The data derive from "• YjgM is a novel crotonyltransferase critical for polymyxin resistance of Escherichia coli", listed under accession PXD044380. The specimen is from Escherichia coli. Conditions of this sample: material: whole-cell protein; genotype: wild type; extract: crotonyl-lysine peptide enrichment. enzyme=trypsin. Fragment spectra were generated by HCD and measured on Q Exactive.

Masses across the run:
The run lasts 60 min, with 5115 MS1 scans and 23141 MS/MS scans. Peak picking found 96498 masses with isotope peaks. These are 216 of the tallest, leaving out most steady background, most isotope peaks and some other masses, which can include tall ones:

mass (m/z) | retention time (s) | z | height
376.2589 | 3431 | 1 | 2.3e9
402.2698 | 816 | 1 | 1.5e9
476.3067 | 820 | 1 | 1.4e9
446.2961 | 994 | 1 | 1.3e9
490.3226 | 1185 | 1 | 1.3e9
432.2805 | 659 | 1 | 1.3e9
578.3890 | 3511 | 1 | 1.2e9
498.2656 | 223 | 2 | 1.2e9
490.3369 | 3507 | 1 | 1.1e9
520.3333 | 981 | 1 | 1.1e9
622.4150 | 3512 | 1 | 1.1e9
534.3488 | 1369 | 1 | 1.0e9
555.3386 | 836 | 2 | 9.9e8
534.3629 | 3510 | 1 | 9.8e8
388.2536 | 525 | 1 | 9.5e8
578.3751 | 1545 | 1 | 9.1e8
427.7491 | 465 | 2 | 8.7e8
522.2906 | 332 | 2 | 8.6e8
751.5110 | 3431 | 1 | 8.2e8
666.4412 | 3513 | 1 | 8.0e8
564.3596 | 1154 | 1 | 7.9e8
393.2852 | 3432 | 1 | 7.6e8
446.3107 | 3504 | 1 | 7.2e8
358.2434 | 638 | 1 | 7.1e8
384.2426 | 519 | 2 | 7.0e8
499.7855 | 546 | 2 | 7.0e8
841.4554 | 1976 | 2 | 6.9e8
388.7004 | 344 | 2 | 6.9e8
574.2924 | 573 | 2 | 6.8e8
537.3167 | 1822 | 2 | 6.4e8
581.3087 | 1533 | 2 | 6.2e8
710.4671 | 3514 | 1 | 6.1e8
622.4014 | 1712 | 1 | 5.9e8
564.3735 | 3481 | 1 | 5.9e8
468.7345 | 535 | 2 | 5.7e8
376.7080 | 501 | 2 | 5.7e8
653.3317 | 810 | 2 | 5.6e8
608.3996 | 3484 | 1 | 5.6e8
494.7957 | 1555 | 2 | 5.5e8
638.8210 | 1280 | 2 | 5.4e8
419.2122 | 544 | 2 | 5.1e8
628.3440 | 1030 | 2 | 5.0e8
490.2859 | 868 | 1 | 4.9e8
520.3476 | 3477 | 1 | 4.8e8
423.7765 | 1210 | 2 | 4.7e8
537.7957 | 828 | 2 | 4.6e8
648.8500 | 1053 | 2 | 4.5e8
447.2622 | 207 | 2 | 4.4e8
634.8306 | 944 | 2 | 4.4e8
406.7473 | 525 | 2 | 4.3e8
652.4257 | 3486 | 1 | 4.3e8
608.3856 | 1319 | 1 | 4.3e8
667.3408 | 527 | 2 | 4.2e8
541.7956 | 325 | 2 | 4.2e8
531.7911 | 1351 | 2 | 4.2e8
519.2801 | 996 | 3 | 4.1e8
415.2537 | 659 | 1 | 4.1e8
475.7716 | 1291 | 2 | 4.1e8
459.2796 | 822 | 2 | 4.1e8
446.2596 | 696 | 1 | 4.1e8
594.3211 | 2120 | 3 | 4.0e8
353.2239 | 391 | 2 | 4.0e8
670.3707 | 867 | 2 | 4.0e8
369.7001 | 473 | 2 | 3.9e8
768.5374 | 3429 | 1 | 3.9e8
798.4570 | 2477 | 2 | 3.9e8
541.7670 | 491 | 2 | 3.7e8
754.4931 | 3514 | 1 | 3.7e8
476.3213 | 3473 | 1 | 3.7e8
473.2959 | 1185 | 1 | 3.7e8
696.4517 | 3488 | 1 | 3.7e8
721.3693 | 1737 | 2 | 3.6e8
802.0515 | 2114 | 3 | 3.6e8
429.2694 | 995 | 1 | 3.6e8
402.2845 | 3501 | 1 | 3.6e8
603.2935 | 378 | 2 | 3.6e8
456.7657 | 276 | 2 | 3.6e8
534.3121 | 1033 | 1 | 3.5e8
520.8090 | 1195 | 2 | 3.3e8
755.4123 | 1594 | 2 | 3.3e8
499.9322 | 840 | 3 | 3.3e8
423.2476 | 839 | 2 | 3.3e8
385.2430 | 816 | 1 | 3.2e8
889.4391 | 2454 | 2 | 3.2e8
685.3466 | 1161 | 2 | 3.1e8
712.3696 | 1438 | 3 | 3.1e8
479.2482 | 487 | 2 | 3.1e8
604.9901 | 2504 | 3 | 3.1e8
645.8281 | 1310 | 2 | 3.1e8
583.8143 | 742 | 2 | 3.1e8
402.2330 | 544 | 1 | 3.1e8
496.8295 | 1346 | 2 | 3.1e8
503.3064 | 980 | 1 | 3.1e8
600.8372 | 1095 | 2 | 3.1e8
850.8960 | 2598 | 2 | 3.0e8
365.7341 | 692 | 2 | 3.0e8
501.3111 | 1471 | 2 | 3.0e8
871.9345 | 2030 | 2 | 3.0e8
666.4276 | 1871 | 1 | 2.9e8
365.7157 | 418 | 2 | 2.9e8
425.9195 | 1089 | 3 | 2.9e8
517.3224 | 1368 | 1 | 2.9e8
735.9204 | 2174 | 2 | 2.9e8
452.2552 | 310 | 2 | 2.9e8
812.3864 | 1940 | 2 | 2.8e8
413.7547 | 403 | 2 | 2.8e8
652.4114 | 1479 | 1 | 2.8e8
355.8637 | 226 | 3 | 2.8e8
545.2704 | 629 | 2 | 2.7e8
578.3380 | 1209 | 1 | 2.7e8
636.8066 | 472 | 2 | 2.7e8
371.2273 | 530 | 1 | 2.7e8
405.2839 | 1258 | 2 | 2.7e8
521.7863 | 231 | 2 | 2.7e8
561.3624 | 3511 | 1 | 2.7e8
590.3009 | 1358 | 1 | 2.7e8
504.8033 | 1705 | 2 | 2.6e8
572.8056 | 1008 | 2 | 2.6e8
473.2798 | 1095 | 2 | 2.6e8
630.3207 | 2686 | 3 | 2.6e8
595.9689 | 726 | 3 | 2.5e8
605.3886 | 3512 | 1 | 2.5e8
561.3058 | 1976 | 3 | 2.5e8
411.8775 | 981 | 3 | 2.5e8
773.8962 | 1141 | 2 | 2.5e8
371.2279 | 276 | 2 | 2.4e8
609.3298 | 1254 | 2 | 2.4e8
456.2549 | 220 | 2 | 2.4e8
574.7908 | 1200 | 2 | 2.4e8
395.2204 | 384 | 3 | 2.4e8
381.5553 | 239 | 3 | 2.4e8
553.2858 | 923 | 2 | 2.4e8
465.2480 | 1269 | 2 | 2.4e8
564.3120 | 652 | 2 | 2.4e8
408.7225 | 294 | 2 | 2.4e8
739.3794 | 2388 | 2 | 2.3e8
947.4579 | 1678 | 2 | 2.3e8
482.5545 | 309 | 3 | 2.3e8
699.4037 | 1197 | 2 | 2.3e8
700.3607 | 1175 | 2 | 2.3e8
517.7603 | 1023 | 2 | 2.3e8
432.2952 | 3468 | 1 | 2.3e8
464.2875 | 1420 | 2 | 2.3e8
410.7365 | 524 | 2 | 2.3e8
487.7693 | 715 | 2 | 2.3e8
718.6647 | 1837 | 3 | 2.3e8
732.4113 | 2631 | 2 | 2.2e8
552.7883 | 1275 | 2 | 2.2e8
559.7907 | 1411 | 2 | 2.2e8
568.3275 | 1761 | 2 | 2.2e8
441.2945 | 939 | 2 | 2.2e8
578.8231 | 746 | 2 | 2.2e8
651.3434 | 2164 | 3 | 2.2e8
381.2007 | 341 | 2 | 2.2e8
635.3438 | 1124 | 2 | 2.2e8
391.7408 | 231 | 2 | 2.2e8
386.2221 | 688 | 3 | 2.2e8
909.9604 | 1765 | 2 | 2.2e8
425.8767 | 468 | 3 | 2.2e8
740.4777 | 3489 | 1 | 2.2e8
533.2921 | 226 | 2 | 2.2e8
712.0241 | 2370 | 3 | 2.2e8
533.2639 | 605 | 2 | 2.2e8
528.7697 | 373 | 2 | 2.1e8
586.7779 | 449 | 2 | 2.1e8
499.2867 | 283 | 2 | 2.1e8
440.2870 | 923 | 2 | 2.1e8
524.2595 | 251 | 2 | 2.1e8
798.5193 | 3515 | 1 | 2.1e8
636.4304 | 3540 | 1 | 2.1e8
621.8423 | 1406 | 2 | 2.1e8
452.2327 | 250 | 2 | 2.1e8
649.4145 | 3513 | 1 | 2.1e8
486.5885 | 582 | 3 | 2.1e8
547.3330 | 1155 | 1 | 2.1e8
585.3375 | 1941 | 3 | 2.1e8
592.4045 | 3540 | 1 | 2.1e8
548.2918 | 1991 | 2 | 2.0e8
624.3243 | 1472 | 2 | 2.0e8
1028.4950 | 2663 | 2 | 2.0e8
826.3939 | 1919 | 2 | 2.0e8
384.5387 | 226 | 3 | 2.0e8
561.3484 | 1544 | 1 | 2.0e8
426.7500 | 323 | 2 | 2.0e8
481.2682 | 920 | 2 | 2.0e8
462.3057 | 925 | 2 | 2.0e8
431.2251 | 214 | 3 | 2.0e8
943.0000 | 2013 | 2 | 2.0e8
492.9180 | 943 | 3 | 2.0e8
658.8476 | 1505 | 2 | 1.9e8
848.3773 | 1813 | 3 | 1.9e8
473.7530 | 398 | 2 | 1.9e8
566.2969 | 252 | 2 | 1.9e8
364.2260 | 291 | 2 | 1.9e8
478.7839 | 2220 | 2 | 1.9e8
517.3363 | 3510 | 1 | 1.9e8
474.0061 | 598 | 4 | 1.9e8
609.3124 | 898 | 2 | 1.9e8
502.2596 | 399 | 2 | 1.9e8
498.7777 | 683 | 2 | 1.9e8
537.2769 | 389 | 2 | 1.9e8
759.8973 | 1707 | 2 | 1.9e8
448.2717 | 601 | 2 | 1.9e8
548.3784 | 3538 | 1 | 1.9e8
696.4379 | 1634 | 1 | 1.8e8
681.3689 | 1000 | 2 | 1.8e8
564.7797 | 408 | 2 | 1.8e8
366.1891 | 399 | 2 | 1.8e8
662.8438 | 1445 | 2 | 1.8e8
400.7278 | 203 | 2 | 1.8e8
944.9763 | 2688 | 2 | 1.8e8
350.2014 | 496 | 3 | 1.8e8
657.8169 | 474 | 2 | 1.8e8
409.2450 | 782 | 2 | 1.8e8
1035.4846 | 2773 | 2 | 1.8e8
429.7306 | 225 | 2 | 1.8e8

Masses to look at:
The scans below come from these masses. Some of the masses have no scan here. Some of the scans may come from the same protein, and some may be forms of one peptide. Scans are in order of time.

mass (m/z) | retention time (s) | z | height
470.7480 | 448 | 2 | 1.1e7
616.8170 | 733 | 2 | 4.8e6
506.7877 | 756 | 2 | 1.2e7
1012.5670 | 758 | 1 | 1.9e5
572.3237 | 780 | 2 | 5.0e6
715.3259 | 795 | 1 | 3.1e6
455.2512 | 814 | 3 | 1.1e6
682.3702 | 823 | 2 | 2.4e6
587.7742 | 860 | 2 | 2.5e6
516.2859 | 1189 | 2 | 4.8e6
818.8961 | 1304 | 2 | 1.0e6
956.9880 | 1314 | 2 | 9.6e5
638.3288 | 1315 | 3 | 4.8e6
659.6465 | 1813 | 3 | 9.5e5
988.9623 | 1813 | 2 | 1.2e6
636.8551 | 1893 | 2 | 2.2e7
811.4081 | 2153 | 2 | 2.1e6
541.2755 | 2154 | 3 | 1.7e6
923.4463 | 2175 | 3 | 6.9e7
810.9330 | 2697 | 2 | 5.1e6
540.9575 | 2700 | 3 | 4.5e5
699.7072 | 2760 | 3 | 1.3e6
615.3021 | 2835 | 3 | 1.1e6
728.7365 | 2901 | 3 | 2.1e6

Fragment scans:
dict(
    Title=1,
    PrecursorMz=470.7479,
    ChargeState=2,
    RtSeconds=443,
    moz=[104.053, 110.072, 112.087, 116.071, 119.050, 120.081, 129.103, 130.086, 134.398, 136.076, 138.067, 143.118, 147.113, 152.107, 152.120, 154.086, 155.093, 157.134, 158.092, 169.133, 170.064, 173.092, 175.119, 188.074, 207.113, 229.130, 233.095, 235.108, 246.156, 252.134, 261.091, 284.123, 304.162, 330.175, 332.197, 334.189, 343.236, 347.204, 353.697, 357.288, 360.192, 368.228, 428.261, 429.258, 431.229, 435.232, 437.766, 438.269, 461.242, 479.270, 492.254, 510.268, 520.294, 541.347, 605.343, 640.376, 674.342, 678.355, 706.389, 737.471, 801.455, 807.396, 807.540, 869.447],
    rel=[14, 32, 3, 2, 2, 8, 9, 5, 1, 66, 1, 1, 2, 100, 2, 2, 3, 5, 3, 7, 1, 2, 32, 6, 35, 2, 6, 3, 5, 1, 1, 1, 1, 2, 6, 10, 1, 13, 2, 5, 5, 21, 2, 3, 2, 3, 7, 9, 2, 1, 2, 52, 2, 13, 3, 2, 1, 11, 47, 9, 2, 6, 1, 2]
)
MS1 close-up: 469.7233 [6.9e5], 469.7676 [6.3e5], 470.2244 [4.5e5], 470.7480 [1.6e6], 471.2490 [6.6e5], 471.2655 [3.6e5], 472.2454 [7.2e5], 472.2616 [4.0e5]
Candidates:
- AYK(cr)YTAR, probability 99%
Fragment annotation:
  112.087 Imm-R-NH3
  136.076 Imm-Y
  158.092 y1-NH3
  173.092 internal TA
  175.119 y1
  207.113 a2
  229.130 y2-NH3
  235.108 b2
  246.156 y2
  330.175 y3-NH3
  332.197 internal YK(cr)-CO
  347.204 y3
  353.697 y5²⁺
  360.192 internal YK(cr)
  431.229 b3
  435.232 y6²⁺
  461.242 internal K(cr)YT
  492.254 y4-H2O
  510.268 y4
  706.389 y5
  869.447 y6

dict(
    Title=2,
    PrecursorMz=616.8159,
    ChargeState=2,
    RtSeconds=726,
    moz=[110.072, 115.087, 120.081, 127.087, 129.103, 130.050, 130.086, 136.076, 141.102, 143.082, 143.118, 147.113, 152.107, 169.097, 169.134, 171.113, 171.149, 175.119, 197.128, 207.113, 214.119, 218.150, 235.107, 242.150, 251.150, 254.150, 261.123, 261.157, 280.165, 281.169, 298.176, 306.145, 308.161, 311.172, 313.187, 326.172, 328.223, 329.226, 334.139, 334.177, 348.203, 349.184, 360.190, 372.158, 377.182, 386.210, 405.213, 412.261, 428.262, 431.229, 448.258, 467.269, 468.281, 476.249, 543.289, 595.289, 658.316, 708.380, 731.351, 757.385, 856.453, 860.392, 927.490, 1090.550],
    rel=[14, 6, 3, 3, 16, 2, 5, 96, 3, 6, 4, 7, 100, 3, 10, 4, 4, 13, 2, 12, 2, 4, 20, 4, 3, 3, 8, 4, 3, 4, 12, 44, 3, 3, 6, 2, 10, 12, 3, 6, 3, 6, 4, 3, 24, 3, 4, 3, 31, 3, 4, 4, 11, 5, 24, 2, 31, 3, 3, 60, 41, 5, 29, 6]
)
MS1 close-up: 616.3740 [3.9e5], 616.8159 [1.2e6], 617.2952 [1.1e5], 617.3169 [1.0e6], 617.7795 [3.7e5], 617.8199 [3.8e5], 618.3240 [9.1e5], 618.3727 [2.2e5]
Candidates:
- AAYAVVDDGK(cr)R, probability 99%
Fragment annotation:
  115.087 a2
  136.076 Imm-Y
  143.082 b2
  143.118 internal AV-CO
  171.113 internal AV
  175.119 y1
  207.113 internal AY-CO
  235.107 internal AY
  254.150 internal GK(cr)
  306.145 b3
  334.177 internal YAV
  377.182 b4
  405.213 internal AYAV
  428.262 y3
  448.258 a5
  476.249 b5
  543.289 y4
  658.316 y5
  757.385 y6
  856.453 y7
  927.490 y8
  1090.550 y9

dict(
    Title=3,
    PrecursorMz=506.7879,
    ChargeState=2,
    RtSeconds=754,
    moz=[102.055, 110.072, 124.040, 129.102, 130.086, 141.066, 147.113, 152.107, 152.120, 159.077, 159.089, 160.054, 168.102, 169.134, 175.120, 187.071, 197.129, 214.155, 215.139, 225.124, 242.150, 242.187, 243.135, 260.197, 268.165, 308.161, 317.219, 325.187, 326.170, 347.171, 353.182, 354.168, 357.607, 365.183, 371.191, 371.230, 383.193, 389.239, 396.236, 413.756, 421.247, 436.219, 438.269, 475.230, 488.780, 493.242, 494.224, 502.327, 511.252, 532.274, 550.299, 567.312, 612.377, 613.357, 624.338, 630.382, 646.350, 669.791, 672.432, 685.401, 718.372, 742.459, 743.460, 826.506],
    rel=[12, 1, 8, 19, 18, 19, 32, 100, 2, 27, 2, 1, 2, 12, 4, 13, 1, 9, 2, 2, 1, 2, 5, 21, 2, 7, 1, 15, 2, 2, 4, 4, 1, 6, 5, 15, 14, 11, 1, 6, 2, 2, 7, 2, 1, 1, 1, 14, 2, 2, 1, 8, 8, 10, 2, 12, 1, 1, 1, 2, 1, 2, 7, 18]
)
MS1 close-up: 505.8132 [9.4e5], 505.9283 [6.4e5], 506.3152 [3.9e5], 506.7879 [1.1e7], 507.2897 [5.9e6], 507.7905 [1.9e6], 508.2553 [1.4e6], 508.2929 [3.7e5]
Candidates:
- GEK(cr)QIEIK, probability 99%
Fragment annotation:
  102.055 Imm-E
  129.102 y1-H2O
  130.086 y1-NH3
  147.113 y1
  159.077 a2
  187.071 b2
  214.155 internal QI-CO
  215.139 internal IE-CO
  225.124 internal IE-H2O
  242.150 internal QI
  242.187 y2-H2O
  243.135 internal IE
  260.197 y2
  308.161 internal EK(cr)-H2O
  325.187 internal K(cr)Q
  326.170 internal EK(cr)
  353.182 internal QIE-H2O
  365.183 b3-H2O
  371.191 internal QIE
  371.230 y3-H2O
  383.193 b3
  389.239 y3
  413.756 y6²⁺
  438.269 internal K(cr)QI
  493.242 b4-H2O
  494.224 b4-NH3
  502.327 y4
  511.252 b4
  567.312 internal EK(cr)QI
  612.377 y5-H2O
  613.357 y5-NH3
  624.338 b5
  630.382 y5
  826.506 y6

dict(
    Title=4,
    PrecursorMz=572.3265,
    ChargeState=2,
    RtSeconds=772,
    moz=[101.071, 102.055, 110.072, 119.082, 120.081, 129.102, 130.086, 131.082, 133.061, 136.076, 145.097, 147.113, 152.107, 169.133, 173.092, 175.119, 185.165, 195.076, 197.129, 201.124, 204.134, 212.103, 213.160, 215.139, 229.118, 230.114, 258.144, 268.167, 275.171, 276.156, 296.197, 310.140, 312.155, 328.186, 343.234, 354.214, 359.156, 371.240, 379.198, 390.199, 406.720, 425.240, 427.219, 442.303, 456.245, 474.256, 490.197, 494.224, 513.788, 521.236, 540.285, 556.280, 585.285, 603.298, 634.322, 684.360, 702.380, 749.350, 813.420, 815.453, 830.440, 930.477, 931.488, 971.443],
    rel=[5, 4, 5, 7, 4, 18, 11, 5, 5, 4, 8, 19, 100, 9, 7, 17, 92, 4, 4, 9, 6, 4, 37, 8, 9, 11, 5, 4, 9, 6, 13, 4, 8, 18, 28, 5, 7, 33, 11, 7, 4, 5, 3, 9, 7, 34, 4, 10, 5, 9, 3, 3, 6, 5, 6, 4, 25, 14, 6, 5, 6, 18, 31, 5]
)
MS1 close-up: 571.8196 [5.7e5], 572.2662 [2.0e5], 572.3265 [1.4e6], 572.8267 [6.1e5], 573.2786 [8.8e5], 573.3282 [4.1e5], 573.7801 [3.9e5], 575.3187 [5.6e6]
Candidates:
- VLTQEMVK(cr)K, probability 99%
Fragment annotation:
  101.071 Imm-Q
  102.055 Imm-E
  129.102 y1-H2O
  130.086 y1-NH3
  147.113 y1
  185.165 a2
  213.160 b2
  296.197 b3-H2O
  343.234 y2
  359.156 internal TQE
  406.720 y6-H2O²⁺
  425.240 b4-NH3
  442.303 y3
  490.197 internal TQEM
  513.788 y8-H2O²⁺
  556.280 internal EMVK(cr)
  702.380 y5
  813.420 y6-NH3
  830.440 y6
  931.488 y7
Apparently also in the isolation window: LVDIVEPTEK/2 at m/z 571.82, with y2 276.156, b3 328.186, y4 474.256, y5 603.298, y7 815.453, y8 930.477

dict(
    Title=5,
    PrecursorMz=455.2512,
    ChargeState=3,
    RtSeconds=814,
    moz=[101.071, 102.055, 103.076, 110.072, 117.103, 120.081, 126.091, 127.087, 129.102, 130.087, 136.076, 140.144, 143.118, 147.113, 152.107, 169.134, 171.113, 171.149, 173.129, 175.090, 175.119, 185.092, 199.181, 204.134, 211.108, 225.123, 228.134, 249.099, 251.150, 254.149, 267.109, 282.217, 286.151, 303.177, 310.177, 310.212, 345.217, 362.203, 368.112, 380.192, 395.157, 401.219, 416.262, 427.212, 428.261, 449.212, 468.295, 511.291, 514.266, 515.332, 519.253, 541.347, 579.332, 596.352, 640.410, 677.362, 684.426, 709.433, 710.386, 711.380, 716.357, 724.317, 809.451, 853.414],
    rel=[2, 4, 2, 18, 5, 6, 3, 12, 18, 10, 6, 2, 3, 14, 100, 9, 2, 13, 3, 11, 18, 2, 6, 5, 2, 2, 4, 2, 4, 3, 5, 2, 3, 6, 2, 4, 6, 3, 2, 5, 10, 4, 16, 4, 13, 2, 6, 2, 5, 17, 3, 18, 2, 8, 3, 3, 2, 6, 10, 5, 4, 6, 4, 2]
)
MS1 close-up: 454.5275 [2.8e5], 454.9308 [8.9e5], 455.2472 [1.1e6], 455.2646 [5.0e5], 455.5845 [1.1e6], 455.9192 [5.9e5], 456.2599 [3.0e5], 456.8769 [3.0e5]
Candidates:
- EHLSQEVLGK(cr)R, probability 99%
Fragment annotation:
  101.071 Imm-Q
  102.055 a1
  110.072 Imm-H
  175.119 y1
  249.099 b2-H2O
  267.109 b2
  380.192 b3
  428.261 y3
  449.212 b4-H2O
  541.347 y4
  640.410 y5
  724.317 b6

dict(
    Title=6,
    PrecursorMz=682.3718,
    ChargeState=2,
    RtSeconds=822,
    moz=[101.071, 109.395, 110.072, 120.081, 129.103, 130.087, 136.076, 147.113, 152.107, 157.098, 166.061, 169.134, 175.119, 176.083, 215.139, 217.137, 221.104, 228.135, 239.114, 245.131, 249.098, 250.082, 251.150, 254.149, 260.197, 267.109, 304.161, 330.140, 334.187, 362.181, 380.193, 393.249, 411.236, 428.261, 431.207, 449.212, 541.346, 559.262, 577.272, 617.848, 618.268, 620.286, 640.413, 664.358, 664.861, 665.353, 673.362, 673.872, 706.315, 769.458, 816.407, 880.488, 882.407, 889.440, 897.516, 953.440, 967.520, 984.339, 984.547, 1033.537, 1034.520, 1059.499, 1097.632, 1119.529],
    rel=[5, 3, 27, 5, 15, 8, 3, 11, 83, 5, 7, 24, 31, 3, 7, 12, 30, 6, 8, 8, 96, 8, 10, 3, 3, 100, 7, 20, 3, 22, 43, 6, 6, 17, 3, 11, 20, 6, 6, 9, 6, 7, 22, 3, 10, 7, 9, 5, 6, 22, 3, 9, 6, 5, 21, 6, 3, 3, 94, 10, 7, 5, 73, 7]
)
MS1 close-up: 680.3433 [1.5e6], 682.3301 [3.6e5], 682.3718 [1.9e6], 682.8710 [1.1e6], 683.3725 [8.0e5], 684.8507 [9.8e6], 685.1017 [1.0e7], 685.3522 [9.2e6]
The same neutral mass as scan 5, in a different charge state and at about the same time. The peaks in common include that scan's b2, b3, y1, y3, y4 and y5.
Candidates:
- EHLSQEVLGK(cr)R, probability 99%
Fragment annotation:
  101.071 Imm-Q
  110.072 Imm-H
  175.119 y1
  239.114 a2
  249.098 b2-H2O
  251.150 internal HL
  254.149 internal GK(cr)
  267.109 b2
  362.181 b3-H2O
  380.193 b3
  411.236 y3-NH3
  428.261 y3
  449.212 b4-H2O
  541.346 y4
  577.272 b5-H2O
  617.848 y10²⁺
  640.413 y5
  673.362 p-H2O²⁺
  706.315 b6-H2O
  769.458 y6
  880.488 y7-NH3
  897.516 y7
  967.520 y8-NH3
  984.547 y8
  1097.632 y9

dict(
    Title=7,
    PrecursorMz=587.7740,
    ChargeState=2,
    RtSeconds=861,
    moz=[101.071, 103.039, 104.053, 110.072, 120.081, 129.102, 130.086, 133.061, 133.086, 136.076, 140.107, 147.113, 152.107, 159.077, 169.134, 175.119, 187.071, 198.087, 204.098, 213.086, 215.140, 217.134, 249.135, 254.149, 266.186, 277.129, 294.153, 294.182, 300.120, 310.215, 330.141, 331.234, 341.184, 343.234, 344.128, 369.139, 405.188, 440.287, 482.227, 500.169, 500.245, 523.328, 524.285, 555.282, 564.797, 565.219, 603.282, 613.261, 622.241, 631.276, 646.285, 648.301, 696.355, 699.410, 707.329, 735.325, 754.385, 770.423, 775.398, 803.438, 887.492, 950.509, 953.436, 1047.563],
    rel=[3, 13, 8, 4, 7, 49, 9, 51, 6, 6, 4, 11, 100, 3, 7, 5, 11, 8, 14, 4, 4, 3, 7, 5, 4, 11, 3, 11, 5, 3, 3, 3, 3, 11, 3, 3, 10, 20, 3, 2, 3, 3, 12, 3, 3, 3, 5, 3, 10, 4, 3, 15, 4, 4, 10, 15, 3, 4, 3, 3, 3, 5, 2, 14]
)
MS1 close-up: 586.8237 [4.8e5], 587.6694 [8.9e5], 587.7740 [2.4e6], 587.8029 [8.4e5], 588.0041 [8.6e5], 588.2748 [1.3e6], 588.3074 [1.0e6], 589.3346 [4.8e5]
Candidates:
- MPDSSLK(cr)GSAN, probability 40%
- another sequence or form, probability 60%
Fragment annotation:
  104.053 Imm-M
  133.061 y1
  187.071 y2-NH3
  204.098 y2
  330.141 y4-H2O
  344.128 b3
  603.282 a6
  613.261 b6-H2O
  631.276 b6
  953.436 b9-H2O

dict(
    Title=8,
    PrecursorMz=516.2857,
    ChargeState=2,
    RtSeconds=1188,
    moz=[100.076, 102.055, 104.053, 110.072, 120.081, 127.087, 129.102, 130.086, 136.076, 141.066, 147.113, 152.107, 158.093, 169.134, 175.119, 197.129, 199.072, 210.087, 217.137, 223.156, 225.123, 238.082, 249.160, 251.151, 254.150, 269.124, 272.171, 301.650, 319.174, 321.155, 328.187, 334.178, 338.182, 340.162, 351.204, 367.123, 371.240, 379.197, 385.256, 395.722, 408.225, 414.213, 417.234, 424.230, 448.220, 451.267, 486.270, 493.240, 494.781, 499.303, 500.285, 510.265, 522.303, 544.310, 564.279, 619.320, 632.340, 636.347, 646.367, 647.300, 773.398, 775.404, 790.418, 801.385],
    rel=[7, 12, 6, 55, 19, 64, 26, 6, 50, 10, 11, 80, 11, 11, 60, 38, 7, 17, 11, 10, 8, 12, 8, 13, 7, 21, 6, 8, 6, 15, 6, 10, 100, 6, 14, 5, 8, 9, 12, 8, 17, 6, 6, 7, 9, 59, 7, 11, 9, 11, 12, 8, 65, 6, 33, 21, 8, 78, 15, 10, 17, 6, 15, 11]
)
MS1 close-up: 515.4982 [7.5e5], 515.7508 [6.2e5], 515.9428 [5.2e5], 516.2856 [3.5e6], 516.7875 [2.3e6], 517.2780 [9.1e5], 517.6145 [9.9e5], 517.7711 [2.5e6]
Candidates:
- KAADM(ox)KVPR, probability 35%
- another sequence or form, probability 65%
Fragment annotation:
  104.053 Imm-M
  158.093 y1-NH3
  175.119 y1
  254.150 b3-NH3
  272.171 y2
  371.240 y3
  646.367 y5

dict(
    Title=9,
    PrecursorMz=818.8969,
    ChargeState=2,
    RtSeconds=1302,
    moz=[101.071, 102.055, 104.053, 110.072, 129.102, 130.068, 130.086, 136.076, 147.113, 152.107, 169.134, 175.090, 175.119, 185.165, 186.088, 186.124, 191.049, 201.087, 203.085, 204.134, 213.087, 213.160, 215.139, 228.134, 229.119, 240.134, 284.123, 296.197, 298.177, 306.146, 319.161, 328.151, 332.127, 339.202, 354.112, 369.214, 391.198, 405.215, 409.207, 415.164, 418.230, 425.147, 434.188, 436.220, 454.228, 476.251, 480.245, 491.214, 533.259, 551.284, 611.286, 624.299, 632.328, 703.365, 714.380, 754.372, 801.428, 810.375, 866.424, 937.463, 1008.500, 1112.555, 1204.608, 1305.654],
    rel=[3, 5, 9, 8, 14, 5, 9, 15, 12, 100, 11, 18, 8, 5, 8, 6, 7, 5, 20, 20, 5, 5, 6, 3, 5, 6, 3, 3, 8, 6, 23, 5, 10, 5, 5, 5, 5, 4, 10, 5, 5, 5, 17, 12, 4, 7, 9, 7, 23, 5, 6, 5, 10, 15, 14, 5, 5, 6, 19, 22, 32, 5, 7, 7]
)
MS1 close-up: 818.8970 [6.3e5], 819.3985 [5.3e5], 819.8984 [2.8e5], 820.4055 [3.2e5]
Candidates:
- MAETK(cr)AAYAVVDDGK, probability 90%
Fragment annotation:
  102.055 Imm-E
  104.053 Imm-M
  129.102 y1-H2O
  130.086 y1-NH3
  136.076 Imm-Y
  147.113 y1
  175.090 a2
  186.124 y2-H2O
  201.087 internal AE
  203.085 b2
  204.134 y2
  298.177 internal TK(cr)
  306.146 internal AAY
  319.161 y3
  332.127 b3
  339.202 internal K(cr)AA
  369.214 internal TK(cr)A
  405.215 internal AYAV
  415.164 b4-H2O
  434.188 y4
  533.259 y5
  611.286 b5-H2O
  632.328 y6
  703.365 y7
  866.424 y8
  937.463 y9
  1008.500 y10

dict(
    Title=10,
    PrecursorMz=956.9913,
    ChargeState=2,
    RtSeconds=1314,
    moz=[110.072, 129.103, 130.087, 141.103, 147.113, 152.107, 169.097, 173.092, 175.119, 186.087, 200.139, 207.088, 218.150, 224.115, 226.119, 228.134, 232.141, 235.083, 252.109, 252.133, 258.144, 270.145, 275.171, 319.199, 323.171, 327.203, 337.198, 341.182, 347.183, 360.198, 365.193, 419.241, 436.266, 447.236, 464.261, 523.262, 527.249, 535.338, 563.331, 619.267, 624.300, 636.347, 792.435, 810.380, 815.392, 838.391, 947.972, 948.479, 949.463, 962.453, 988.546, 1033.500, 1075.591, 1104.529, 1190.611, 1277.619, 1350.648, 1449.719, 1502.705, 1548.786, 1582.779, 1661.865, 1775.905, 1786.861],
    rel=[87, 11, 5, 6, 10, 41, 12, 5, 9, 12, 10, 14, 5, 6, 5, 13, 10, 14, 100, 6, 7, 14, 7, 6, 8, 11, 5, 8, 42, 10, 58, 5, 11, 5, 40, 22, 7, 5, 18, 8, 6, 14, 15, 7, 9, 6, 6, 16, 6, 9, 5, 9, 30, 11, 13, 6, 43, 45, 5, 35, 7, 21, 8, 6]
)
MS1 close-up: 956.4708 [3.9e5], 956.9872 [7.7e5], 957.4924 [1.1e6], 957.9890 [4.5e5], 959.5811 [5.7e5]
Candidates:
- HNIVVC(cam)DSK(cr)GVIYQGR, probability 99%
Fragment annotation:
  110.072 Imm-H
  175.119 y1
  186.087 internal QG
  200.139 internal NI-CO
  224.115 a2
  228.134 internal NI
  232.141 y2
  235.083 b2-NH3
  252.109 b2
  323.171 internal SK(cr)G-H2O
  327.203 internal NIV
  337.198 a3
  341.182 internal SK(cr)G
  347.183 b3-H2O
  360.198 y3
  365.193 b3
  436.266 a4
  447.236 b4-NH3
  464.261 b4
  523.262 y4
  535.338 a5
  563.331 b5
  636.347 y5
  792.435 y7
  838.391 b7
  948.479 p-NH3²⁺
  1075.591 y9
  1190.611 y10
  1277.619 b11
  1350.648 y11
  1449.719 y12
  1548.786 y13
  1661.865 y14
  1775.905 y15

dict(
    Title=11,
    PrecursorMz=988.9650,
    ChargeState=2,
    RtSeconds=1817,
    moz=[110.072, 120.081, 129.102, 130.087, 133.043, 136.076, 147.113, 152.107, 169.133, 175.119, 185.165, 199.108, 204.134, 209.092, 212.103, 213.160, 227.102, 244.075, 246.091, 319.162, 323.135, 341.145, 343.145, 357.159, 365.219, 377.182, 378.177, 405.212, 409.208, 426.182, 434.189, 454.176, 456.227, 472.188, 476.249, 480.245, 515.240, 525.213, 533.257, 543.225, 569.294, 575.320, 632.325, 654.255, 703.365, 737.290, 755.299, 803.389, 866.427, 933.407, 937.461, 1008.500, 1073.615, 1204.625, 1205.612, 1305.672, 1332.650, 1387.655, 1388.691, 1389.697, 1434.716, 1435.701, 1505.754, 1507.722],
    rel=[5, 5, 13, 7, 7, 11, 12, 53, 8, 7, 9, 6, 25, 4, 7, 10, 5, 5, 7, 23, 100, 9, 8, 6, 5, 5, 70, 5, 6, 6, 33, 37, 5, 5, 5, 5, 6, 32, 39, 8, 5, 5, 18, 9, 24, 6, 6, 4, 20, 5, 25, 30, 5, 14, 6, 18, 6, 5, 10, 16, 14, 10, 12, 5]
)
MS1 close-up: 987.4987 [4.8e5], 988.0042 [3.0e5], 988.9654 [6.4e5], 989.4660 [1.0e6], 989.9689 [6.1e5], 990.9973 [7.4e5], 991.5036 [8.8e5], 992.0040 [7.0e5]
Relative to scan 9, this peptide measures about 340.14 Da heavier. Recurring here: scan 9's y3, y4, y5, y6, y7, y8, y9 and y10. Moved by the same mass: scan 9's b2 to 543.225 (b5 here).
Candidates:
- EPNMAETK(cr)AAYAVVDDGK, probability 99%
Fragment annotation:
  129.102 y1-H2O
  130.087 y1-NH3
  136.076 Imm-Y
  147.113 y1
  199.108 a2
  204.134 y2
  209.092 b2-H2O
  212.103 internal PN
  227.102 b2
  246.091 internal NM
  319.162 y3
  323.135 b3-H2O
  341.145 b3
  343.145 internal PNM
  377.182 internal AAYA
  405.212 internal AYAV
  434.189 y4
  454.176 b4-H2O
  472.188 b4
  525.213 b5-H2O
  533.257 y5
  543.225 b5
  632.325 y6
  654.255 b6-H2O
  703.365 y7
  755.299 b7-H2O
  866.427 y8
  937.461 y9
  1008.500 y10
  1204.625 y11
  1305.672 y12
  1434.716 y13
  1505.754 y14

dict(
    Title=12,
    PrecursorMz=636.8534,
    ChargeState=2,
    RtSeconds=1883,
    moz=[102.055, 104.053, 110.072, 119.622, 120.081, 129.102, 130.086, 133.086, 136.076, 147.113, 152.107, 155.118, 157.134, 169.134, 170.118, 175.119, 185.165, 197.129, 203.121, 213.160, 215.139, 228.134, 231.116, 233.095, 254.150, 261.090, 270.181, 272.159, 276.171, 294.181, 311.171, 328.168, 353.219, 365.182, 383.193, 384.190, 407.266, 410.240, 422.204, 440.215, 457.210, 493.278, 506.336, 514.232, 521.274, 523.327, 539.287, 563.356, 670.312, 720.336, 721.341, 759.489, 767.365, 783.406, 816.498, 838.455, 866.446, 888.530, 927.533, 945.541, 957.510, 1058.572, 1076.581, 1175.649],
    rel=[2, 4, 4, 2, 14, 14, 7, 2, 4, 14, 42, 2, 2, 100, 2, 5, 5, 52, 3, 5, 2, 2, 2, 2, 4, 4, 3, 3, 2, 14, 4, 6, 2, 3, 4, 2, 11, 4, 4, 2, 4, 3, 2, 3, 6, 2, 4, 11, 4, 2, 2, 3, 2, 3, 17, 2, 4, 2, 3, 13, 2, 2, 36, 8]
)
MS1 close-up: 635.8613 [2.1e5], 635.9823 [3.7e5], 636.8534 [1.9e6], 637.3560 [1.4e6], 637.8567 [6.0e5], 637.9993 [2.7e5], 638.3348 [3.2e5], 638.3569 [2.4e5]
Candidates:
- PVMEGK(cr)GVLFK, probability 90%
Fragment annotation:
  102.055 Imm-E
  104.053 Imm-M
  120.081 Imm-F
  129.102 y1-H2O
  130.086 y1-NH3
  147.113 y1
  169.134 a2
  185.165 internal VL-CO
  197.129 b2
  203.121 internal VM-CO
  213.160 internal VL
  231.116 internal VM
  233.095 internal ME-CO
  254.150 internal GK(cr)
  261.090 internal ME
  270.181 internal GVL
  276.171 y2-H2O
  294.181 y2
  311.171 internal GK(cr)G
  328.168 b3
  353.219 internal K(cr)GV
  365.182 internal EGK(cr)-H2O
  383.193 internal EGK(cr)
  384.190 b7²⁺
  407.266 y3
  410.240 internal GK(cr)GV
  440.215 internal EGK(cr)G
  457.210 b4
  506.336 y4
  514.232 b5
  563.356 y5
  816.498 y7
  838.455 a8
  866.446 b8
  927.533 y8-H2O
  945.541 y8
  1058.572 y9-H2O
  1076.581 y9
  1175.649 y10

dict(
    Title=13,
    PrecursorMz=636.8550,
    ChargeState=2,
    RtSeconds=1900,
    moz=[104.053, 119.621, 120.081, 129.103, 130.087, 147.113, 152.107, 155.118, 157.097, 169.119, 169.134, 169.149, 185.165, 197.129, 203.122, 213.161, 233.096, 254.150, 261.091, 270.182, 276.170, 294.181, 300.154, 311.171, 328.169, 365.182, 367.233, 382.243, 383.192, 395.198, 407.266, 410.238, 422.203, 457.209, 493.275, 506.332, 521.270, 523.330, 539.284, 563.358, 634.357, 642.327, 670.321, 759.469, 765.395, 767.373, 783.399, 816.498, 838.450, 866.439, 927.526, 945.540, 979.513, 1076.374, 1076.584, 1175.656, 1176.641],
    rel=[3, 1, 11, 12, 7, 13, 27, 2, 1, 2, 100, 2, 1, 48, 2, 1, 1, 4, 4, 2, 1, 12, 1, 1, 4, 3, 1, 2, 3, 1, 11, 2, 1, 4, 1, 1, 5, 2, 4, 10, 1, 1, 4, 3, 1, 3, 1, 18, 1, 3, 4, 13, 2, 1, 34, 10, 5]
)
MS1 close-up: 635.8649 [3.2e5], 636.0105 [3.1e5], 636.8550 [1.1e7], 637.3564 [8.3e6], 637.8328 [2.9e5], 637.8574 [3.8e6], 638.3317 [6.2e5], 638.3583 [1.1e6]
Same precursor as scan 12 and at about the same time. Shared peaks include that scan's y2, y3, y4, y5, y7, y8, y9 and y10.
Candidates:
- PVMEGK(cr)GVLFK, probability 90%
Fragment annotation:
  104.053 Imm-M
  120.081 Imm-F
  129.103 y1-H2O
  130.087 y1-NH3
  147.113 y1
  157.097 internal GV
  169.134 a2
  185.165 internal VL-CO
  197.129 b2
  213.161 internal VL
  233.096 internal ME-CO
  254.150 internal GK(cr)
  261.091 internal ME
  270.182 internal GVL
  276.170 y2-H2O
  294.181 y2
  311.171 internal GK(cr)G
  328.169 b3
  365.182 internal EGK(cr)-H2O
  383.192 internal EGK(cr)
  407.266 y3
  410.238 internal GK(cr)GV
  457.209 b4
  506.332 y4
  563.358 y5
  759.469 y6
  767.373 b7
  816.498 y7
  838.450 a8
  866.439 b8
  927.526 y8-H2O
  945.540 y8
  979.513 b9
  1076.584 y9
  1175.656 y10

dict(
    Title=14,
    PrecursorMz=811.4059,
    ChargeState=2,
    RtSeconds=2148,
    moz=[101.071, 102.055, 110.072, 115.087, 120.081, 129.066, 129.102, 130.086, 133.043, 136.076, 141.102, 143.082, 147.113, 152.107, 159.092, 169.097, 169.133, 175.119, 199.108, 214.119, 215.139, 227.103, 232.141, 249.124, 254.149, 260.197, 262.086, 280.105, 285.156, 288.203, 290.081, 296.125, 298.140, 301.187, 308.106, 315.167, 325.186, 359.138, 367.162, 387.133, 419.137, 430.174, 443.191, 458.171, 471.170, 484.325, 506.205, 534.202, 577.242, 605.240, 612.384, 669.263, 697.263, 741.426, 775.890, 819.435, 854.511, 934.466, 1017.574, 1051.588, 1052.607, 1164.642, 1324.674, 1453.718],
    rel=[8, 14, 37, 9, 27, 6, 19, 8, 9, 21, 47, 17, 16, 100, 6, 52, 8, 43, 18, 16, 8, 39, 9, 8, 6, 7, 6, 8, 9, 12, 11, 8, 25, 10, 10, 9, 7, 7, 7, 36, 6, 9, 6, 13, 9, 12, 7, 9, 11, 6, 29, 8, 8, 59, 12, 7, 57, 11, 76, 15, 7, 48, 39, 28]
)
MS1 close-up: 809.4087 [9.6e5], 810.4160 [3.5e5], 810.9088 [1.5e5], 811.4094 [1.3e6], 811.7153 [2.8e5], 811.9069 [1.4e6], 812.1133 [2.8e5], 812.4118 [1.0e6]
Candidates:
- APEC(cam)FYIEQK(cr)LR, probability 99%
Fragment annotation:
  101.071 Imm-Q
  102.055 Imm-E
  120.081 Imm-F
  133.043 Imm-C(cam)
  136.076 Imm-Y
  141.102 a2
  169.097 b2
  175.119 y1
  199.108 internal PE-CO
  227.103 internal PE
  262.086 internal EC(cam)-CO
  288.203 y2
  290.081 internal EC(cam)
  298.140 b3
  308.106 internal C(cam)F
  325.186 internal QK(cr)
  387.133 internal PEC(cam)
  430.174 a4
  458.171 b4
  471.170 internal C(cam)FY
  484.325 y3
  534.202 internal PEC(cam)F
  577.242 a5
  605.240 b5
  612.384 y4
  697.263 internal PEC(cam)FY
  741.426 y5
  775.890 y11²⁺
  854.511 y6
  1017.574 y7
  1164.642 y8
  1324.674 y9
  1453.718 y10

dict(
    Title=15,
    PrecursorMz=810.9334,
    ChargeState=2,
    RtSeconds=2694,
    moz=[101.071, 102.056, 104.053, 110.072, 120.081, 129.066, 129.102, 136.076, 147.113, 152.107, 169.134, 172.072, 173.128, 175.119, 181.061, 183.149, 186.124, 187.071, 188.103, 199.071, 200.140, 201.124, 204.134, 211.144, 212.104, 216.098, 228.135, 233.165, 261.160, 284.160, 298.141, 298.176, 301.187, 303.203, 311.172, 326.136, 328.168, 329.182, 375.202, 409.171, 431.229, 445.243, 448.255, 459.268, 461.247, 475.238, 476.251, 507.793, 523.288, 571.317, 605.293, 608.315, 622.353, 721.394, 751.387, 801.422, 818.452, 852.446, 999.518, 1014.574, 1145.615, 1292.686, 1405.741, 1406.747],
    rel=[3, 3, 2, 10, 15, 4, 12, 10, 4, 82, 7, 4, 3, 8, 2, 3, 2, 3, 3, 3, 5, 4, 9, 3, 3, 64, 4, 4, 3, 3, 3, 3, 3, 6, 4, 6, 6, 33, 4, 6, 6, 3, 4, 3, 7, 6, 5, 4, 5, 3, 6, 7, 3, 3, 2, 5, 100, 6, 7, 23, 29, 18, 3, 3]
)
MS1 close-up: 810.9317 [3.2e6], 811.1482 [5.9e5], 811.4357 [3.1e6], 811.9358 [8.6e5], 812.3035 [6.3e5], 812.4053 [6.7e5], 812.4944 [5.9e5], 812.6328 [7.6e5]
Candidates:
- TNLFMK(cr)PIFSQAR, probability 99%
Fragment annotation:
  101.071 Imm-Q
  104.053 Imm-M
  120.081 Imm-F
  175.119 y1
  183.149 internal PI-CO
  188.103 a2
  199.071 b2-NH3
  200.140 internal NL-CO
  211.144 internal PI
  216.098 b2
  228.135 internal NL
  233.165 internal LF-CO
  261.160 internal LF
  301.187 a3
  311.172 b3-H2O
  328.168 internal MK(cr)
  329.182 b3
  375.202 internal NLF
  445.243 internal PIFS
  448.255 a4
  461.247 y4
  475.238 internal FMK(cr)
  476.251 b4
  507.793 y8²⁺
  608.315 y5
  721.394 y6
  801.422 y7-NH3
  818.452 y7
  1014.574 y8
  1145.615 y9
  1292.686 y10

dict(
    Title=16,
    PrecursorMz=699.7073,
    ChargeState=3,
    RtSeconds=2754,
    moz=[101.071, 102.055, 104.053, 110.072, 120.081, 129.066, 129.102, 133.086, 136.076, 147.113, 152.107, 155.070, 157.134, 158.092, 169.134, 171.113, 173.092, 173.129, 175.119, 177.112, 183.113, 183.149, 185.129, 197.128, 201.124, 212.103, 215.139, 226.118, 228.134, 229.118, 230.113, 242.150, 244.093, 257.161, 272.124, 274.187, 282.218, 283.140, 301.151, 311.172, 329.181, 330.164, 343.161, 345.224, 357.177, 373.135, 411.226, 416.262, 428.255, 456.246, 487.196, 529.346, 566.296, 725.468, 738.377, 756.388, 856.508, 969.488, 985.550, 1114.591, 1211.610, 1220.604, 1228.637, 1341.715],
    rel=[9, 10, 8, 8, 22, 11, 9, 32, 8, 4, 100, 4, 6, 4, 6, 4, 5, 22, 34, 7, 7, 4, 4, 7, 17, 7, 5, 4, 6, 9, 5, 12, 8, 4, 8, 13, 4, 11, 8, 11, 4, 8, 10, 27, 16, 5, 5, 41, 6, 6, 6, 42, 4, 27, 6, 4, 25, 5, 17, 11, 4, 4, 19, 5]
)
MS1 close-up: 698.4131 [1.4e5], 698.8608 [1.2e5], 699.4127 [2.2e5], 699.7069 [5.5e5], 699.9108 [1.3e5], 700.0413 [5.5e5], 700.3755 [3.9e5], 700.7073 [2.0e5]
Candidates:
- GALDVGATAINEEMK(cr)LAAVR, probability 99%
Fragment annotation:
  101.071 a2
  102.055 Imm-E
  104.053 Imm-M
  129.066 b2
  157.134 internal AL-CO
  158.092 y1-NH3
  171.113 internal AV
  173.092 internal AT
  175.119 y1
  185.129 internal AL
  201.124 internal LD-CO
  212.103 internal GAT-H2O
  228.134 internal IN
  229.118 internal LD
  230.113 internal GAT
  242.150 b3
  244.093 internal NE
  257.161 y2-NH3
  272.124 internal DVG
  274.187 y2
  301.151 internal GATA
  329.181 a4
  343.161 internal DVGA
  345.224 y3
  357.177 b4
  373.135 internal NEE
  416.262 y4
  456.246 b5
  529.346 y5
  566.296 b7-H2O
  725.468 y6
  738.377 b9-H2O
  756.388 b9
  856.508 y7
  985.550 y8
  1114.591 y9
  1211.610 y10-NH3
  1228.637 y10
  1341.715 y11

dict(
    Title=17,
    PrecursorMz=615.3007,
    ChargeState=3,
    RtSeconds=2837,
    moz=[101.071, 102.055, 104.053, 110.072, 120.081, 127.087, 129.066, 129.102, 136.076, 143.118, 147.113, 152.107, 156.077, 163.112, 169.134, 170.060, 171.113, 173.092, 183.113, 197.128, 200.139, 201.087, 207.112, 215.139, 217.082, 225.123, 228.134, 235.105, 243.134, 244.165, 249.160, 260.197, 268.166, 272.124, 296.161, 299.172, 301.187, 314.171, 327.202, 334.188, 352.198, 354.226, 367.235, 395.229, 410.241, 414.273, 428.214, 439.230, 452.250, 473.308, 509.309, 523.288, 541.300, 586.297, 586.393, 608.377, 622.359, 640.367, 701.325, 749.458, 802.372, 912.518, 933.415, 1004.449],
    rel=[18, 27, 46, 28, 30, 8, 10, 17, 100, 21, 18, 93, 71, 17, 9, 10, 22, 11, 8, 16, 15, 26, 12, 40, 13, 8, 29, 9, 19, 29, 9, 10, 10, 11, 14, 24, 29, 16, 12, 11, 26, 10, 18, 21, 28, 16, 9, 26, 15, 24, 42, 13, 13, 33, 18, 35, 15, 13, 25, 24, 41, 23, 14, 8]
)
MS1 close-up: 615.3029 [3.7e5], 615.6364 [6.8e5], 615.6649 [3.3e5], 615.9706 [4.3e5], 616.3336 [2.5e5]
Candidates: no confident match

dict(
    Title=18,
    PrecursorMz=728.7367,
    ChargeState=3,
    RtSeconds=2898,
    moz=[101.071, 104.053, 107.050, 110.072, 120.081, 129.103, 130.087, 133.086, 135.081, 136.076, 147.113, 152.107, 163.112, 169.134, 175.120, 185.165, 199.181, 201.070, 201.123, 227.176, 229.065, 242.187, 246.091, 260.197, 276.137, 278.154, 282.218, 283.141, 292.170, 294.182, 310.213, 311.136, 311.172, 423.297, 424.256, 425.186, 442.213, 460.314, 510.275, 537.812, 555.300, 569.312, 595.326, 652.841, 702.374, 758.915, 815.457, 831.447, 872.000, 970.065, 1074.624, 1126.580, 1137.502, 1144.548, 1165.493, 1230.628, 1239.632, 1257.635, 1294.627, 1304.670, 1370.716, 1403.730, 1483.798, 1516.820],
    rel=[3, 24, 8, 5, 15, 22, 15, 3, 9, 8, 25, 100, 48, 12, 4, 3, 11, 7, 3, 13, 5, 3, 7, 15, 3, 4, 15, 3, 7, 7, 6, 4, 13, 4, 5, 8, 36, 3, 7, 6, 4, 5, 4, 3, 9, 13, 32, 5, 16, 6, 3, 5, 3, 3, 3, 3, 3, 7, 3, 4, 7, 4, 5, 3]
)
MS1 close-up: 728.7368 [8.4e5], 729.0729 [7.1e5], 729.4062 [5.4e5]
Candidates:
- MNK(cr)ILLVDDDRELTSLLK, probability 99%
Fragment annotation:
  104.053 Imm-M
  129.103 y1-H2O
  130.087 y1-NH3
  147.113 y1
  229.065 b2-NH3
  242.187 y2-H2O
  246.091 b2
  260.197 y2
  278.154 b4²⁺
  423.297 internal K(cr)IL
  424.256 internal NK(cr)I
  425.186 b3-NH3
  442.213 b3
  460.314 y4
  537.812 y9²⁺
  555.300 b4
  595.326 y10²⁺
  652.841 y11²⁺
  702.374 y12²⁺
  758.915 y13²⁺
  815.457 y14²⁺
  872.000 y15²⁺
  970.065 y16²⁺
  1074.624 y9
  1304.670 y11
  1403.730 y12
  1516.820 y13

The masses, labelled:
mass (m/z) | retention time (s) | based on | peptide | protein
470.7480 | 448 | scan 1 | AYK(cr)YTAR | maeB
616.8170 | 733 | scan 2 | AAYAVVDDGK(cr)R | maeB
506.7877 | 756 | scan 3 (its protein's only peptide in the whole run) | GEK(cr)QIEIK | dcuA (rests on one peptide)
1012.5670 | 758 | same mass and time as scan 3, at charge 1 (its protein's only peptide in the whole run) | GEK(cr)QIEIK | dcuA (rests on one peptide)
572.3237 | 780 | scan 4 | VLTQEMVK(cr)K | maeB
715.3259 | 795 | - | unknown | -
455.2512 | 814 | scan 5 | EHLSQEVLGK(cr)R | cpxR
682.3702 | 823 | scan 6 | EHLSQEVLGK(cr)R | cpxR
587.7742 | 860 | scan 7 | MPDSSLK(cr)GSAN (only a guess) | maeB, if the peptide is right
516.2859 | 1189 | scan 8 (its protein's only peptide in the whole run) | KAADM(ox)KVPR (only a guess) | yhjW, if the peptide is right (rests on one peptide)
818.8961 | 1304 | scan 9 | MAETK(cr)AAYAVVDDGK | maeB
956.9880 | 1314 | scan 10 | HNIVVC(cam)DSK(cr)GVIYQGR | maeB
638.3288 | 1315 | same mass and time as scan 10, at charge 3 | HNIVVC(cam)DSK(cr)GVIYQGR | maeB
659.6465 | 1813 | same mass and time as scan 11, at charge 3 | EPNMAETK(cr)AAYAVVDDGK | maeB
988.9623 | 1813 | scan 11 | EPNMAETK(cr)AAYAVVDDGK | maeB
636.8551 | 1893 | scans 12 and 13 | PVMEGK(cr)GVLFK | maeB
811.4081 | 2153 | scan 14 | APEC(cam)FYIEQK(cr)LR | maeB
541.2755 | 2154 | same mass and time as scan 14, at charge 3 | APEC(cam)FYIEQK(cr)LR | maeB
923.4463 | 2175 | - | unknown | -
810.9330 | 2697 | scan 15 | TNLFMK(cr)PIFSQAR | maeB
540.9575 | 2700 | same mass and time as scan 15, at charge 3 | TNLFMK(cr)PIFSQAR | maeB
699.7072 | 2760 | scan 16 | GALDVGATAINEEMK(cr)LAAVR | maeB
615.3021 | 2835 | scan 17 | unknown | -
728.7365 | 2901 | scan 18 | MNK(cr)ILLVDDDRELTSLLK | cpxR

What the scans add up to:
- Scans 1, 2, 4, 9, 10, 11, 12, 13, 14, 15 and 16: 10 peptides of NADP-dependent malic enzyme (maeB, P76558). These scans cover residues 57-63, 89-99, 140-151, 214-248, 268-276, 330-349 and 427-439 of its 759 residues. Scan 7 may belong here too.
- Scans 5, 6 and 18: 2 peptides of Transcriptional regulatory protein CpxR (cpxR, P0AE89). These scans cover residues 1-18 and 179-189 of its 232 residues.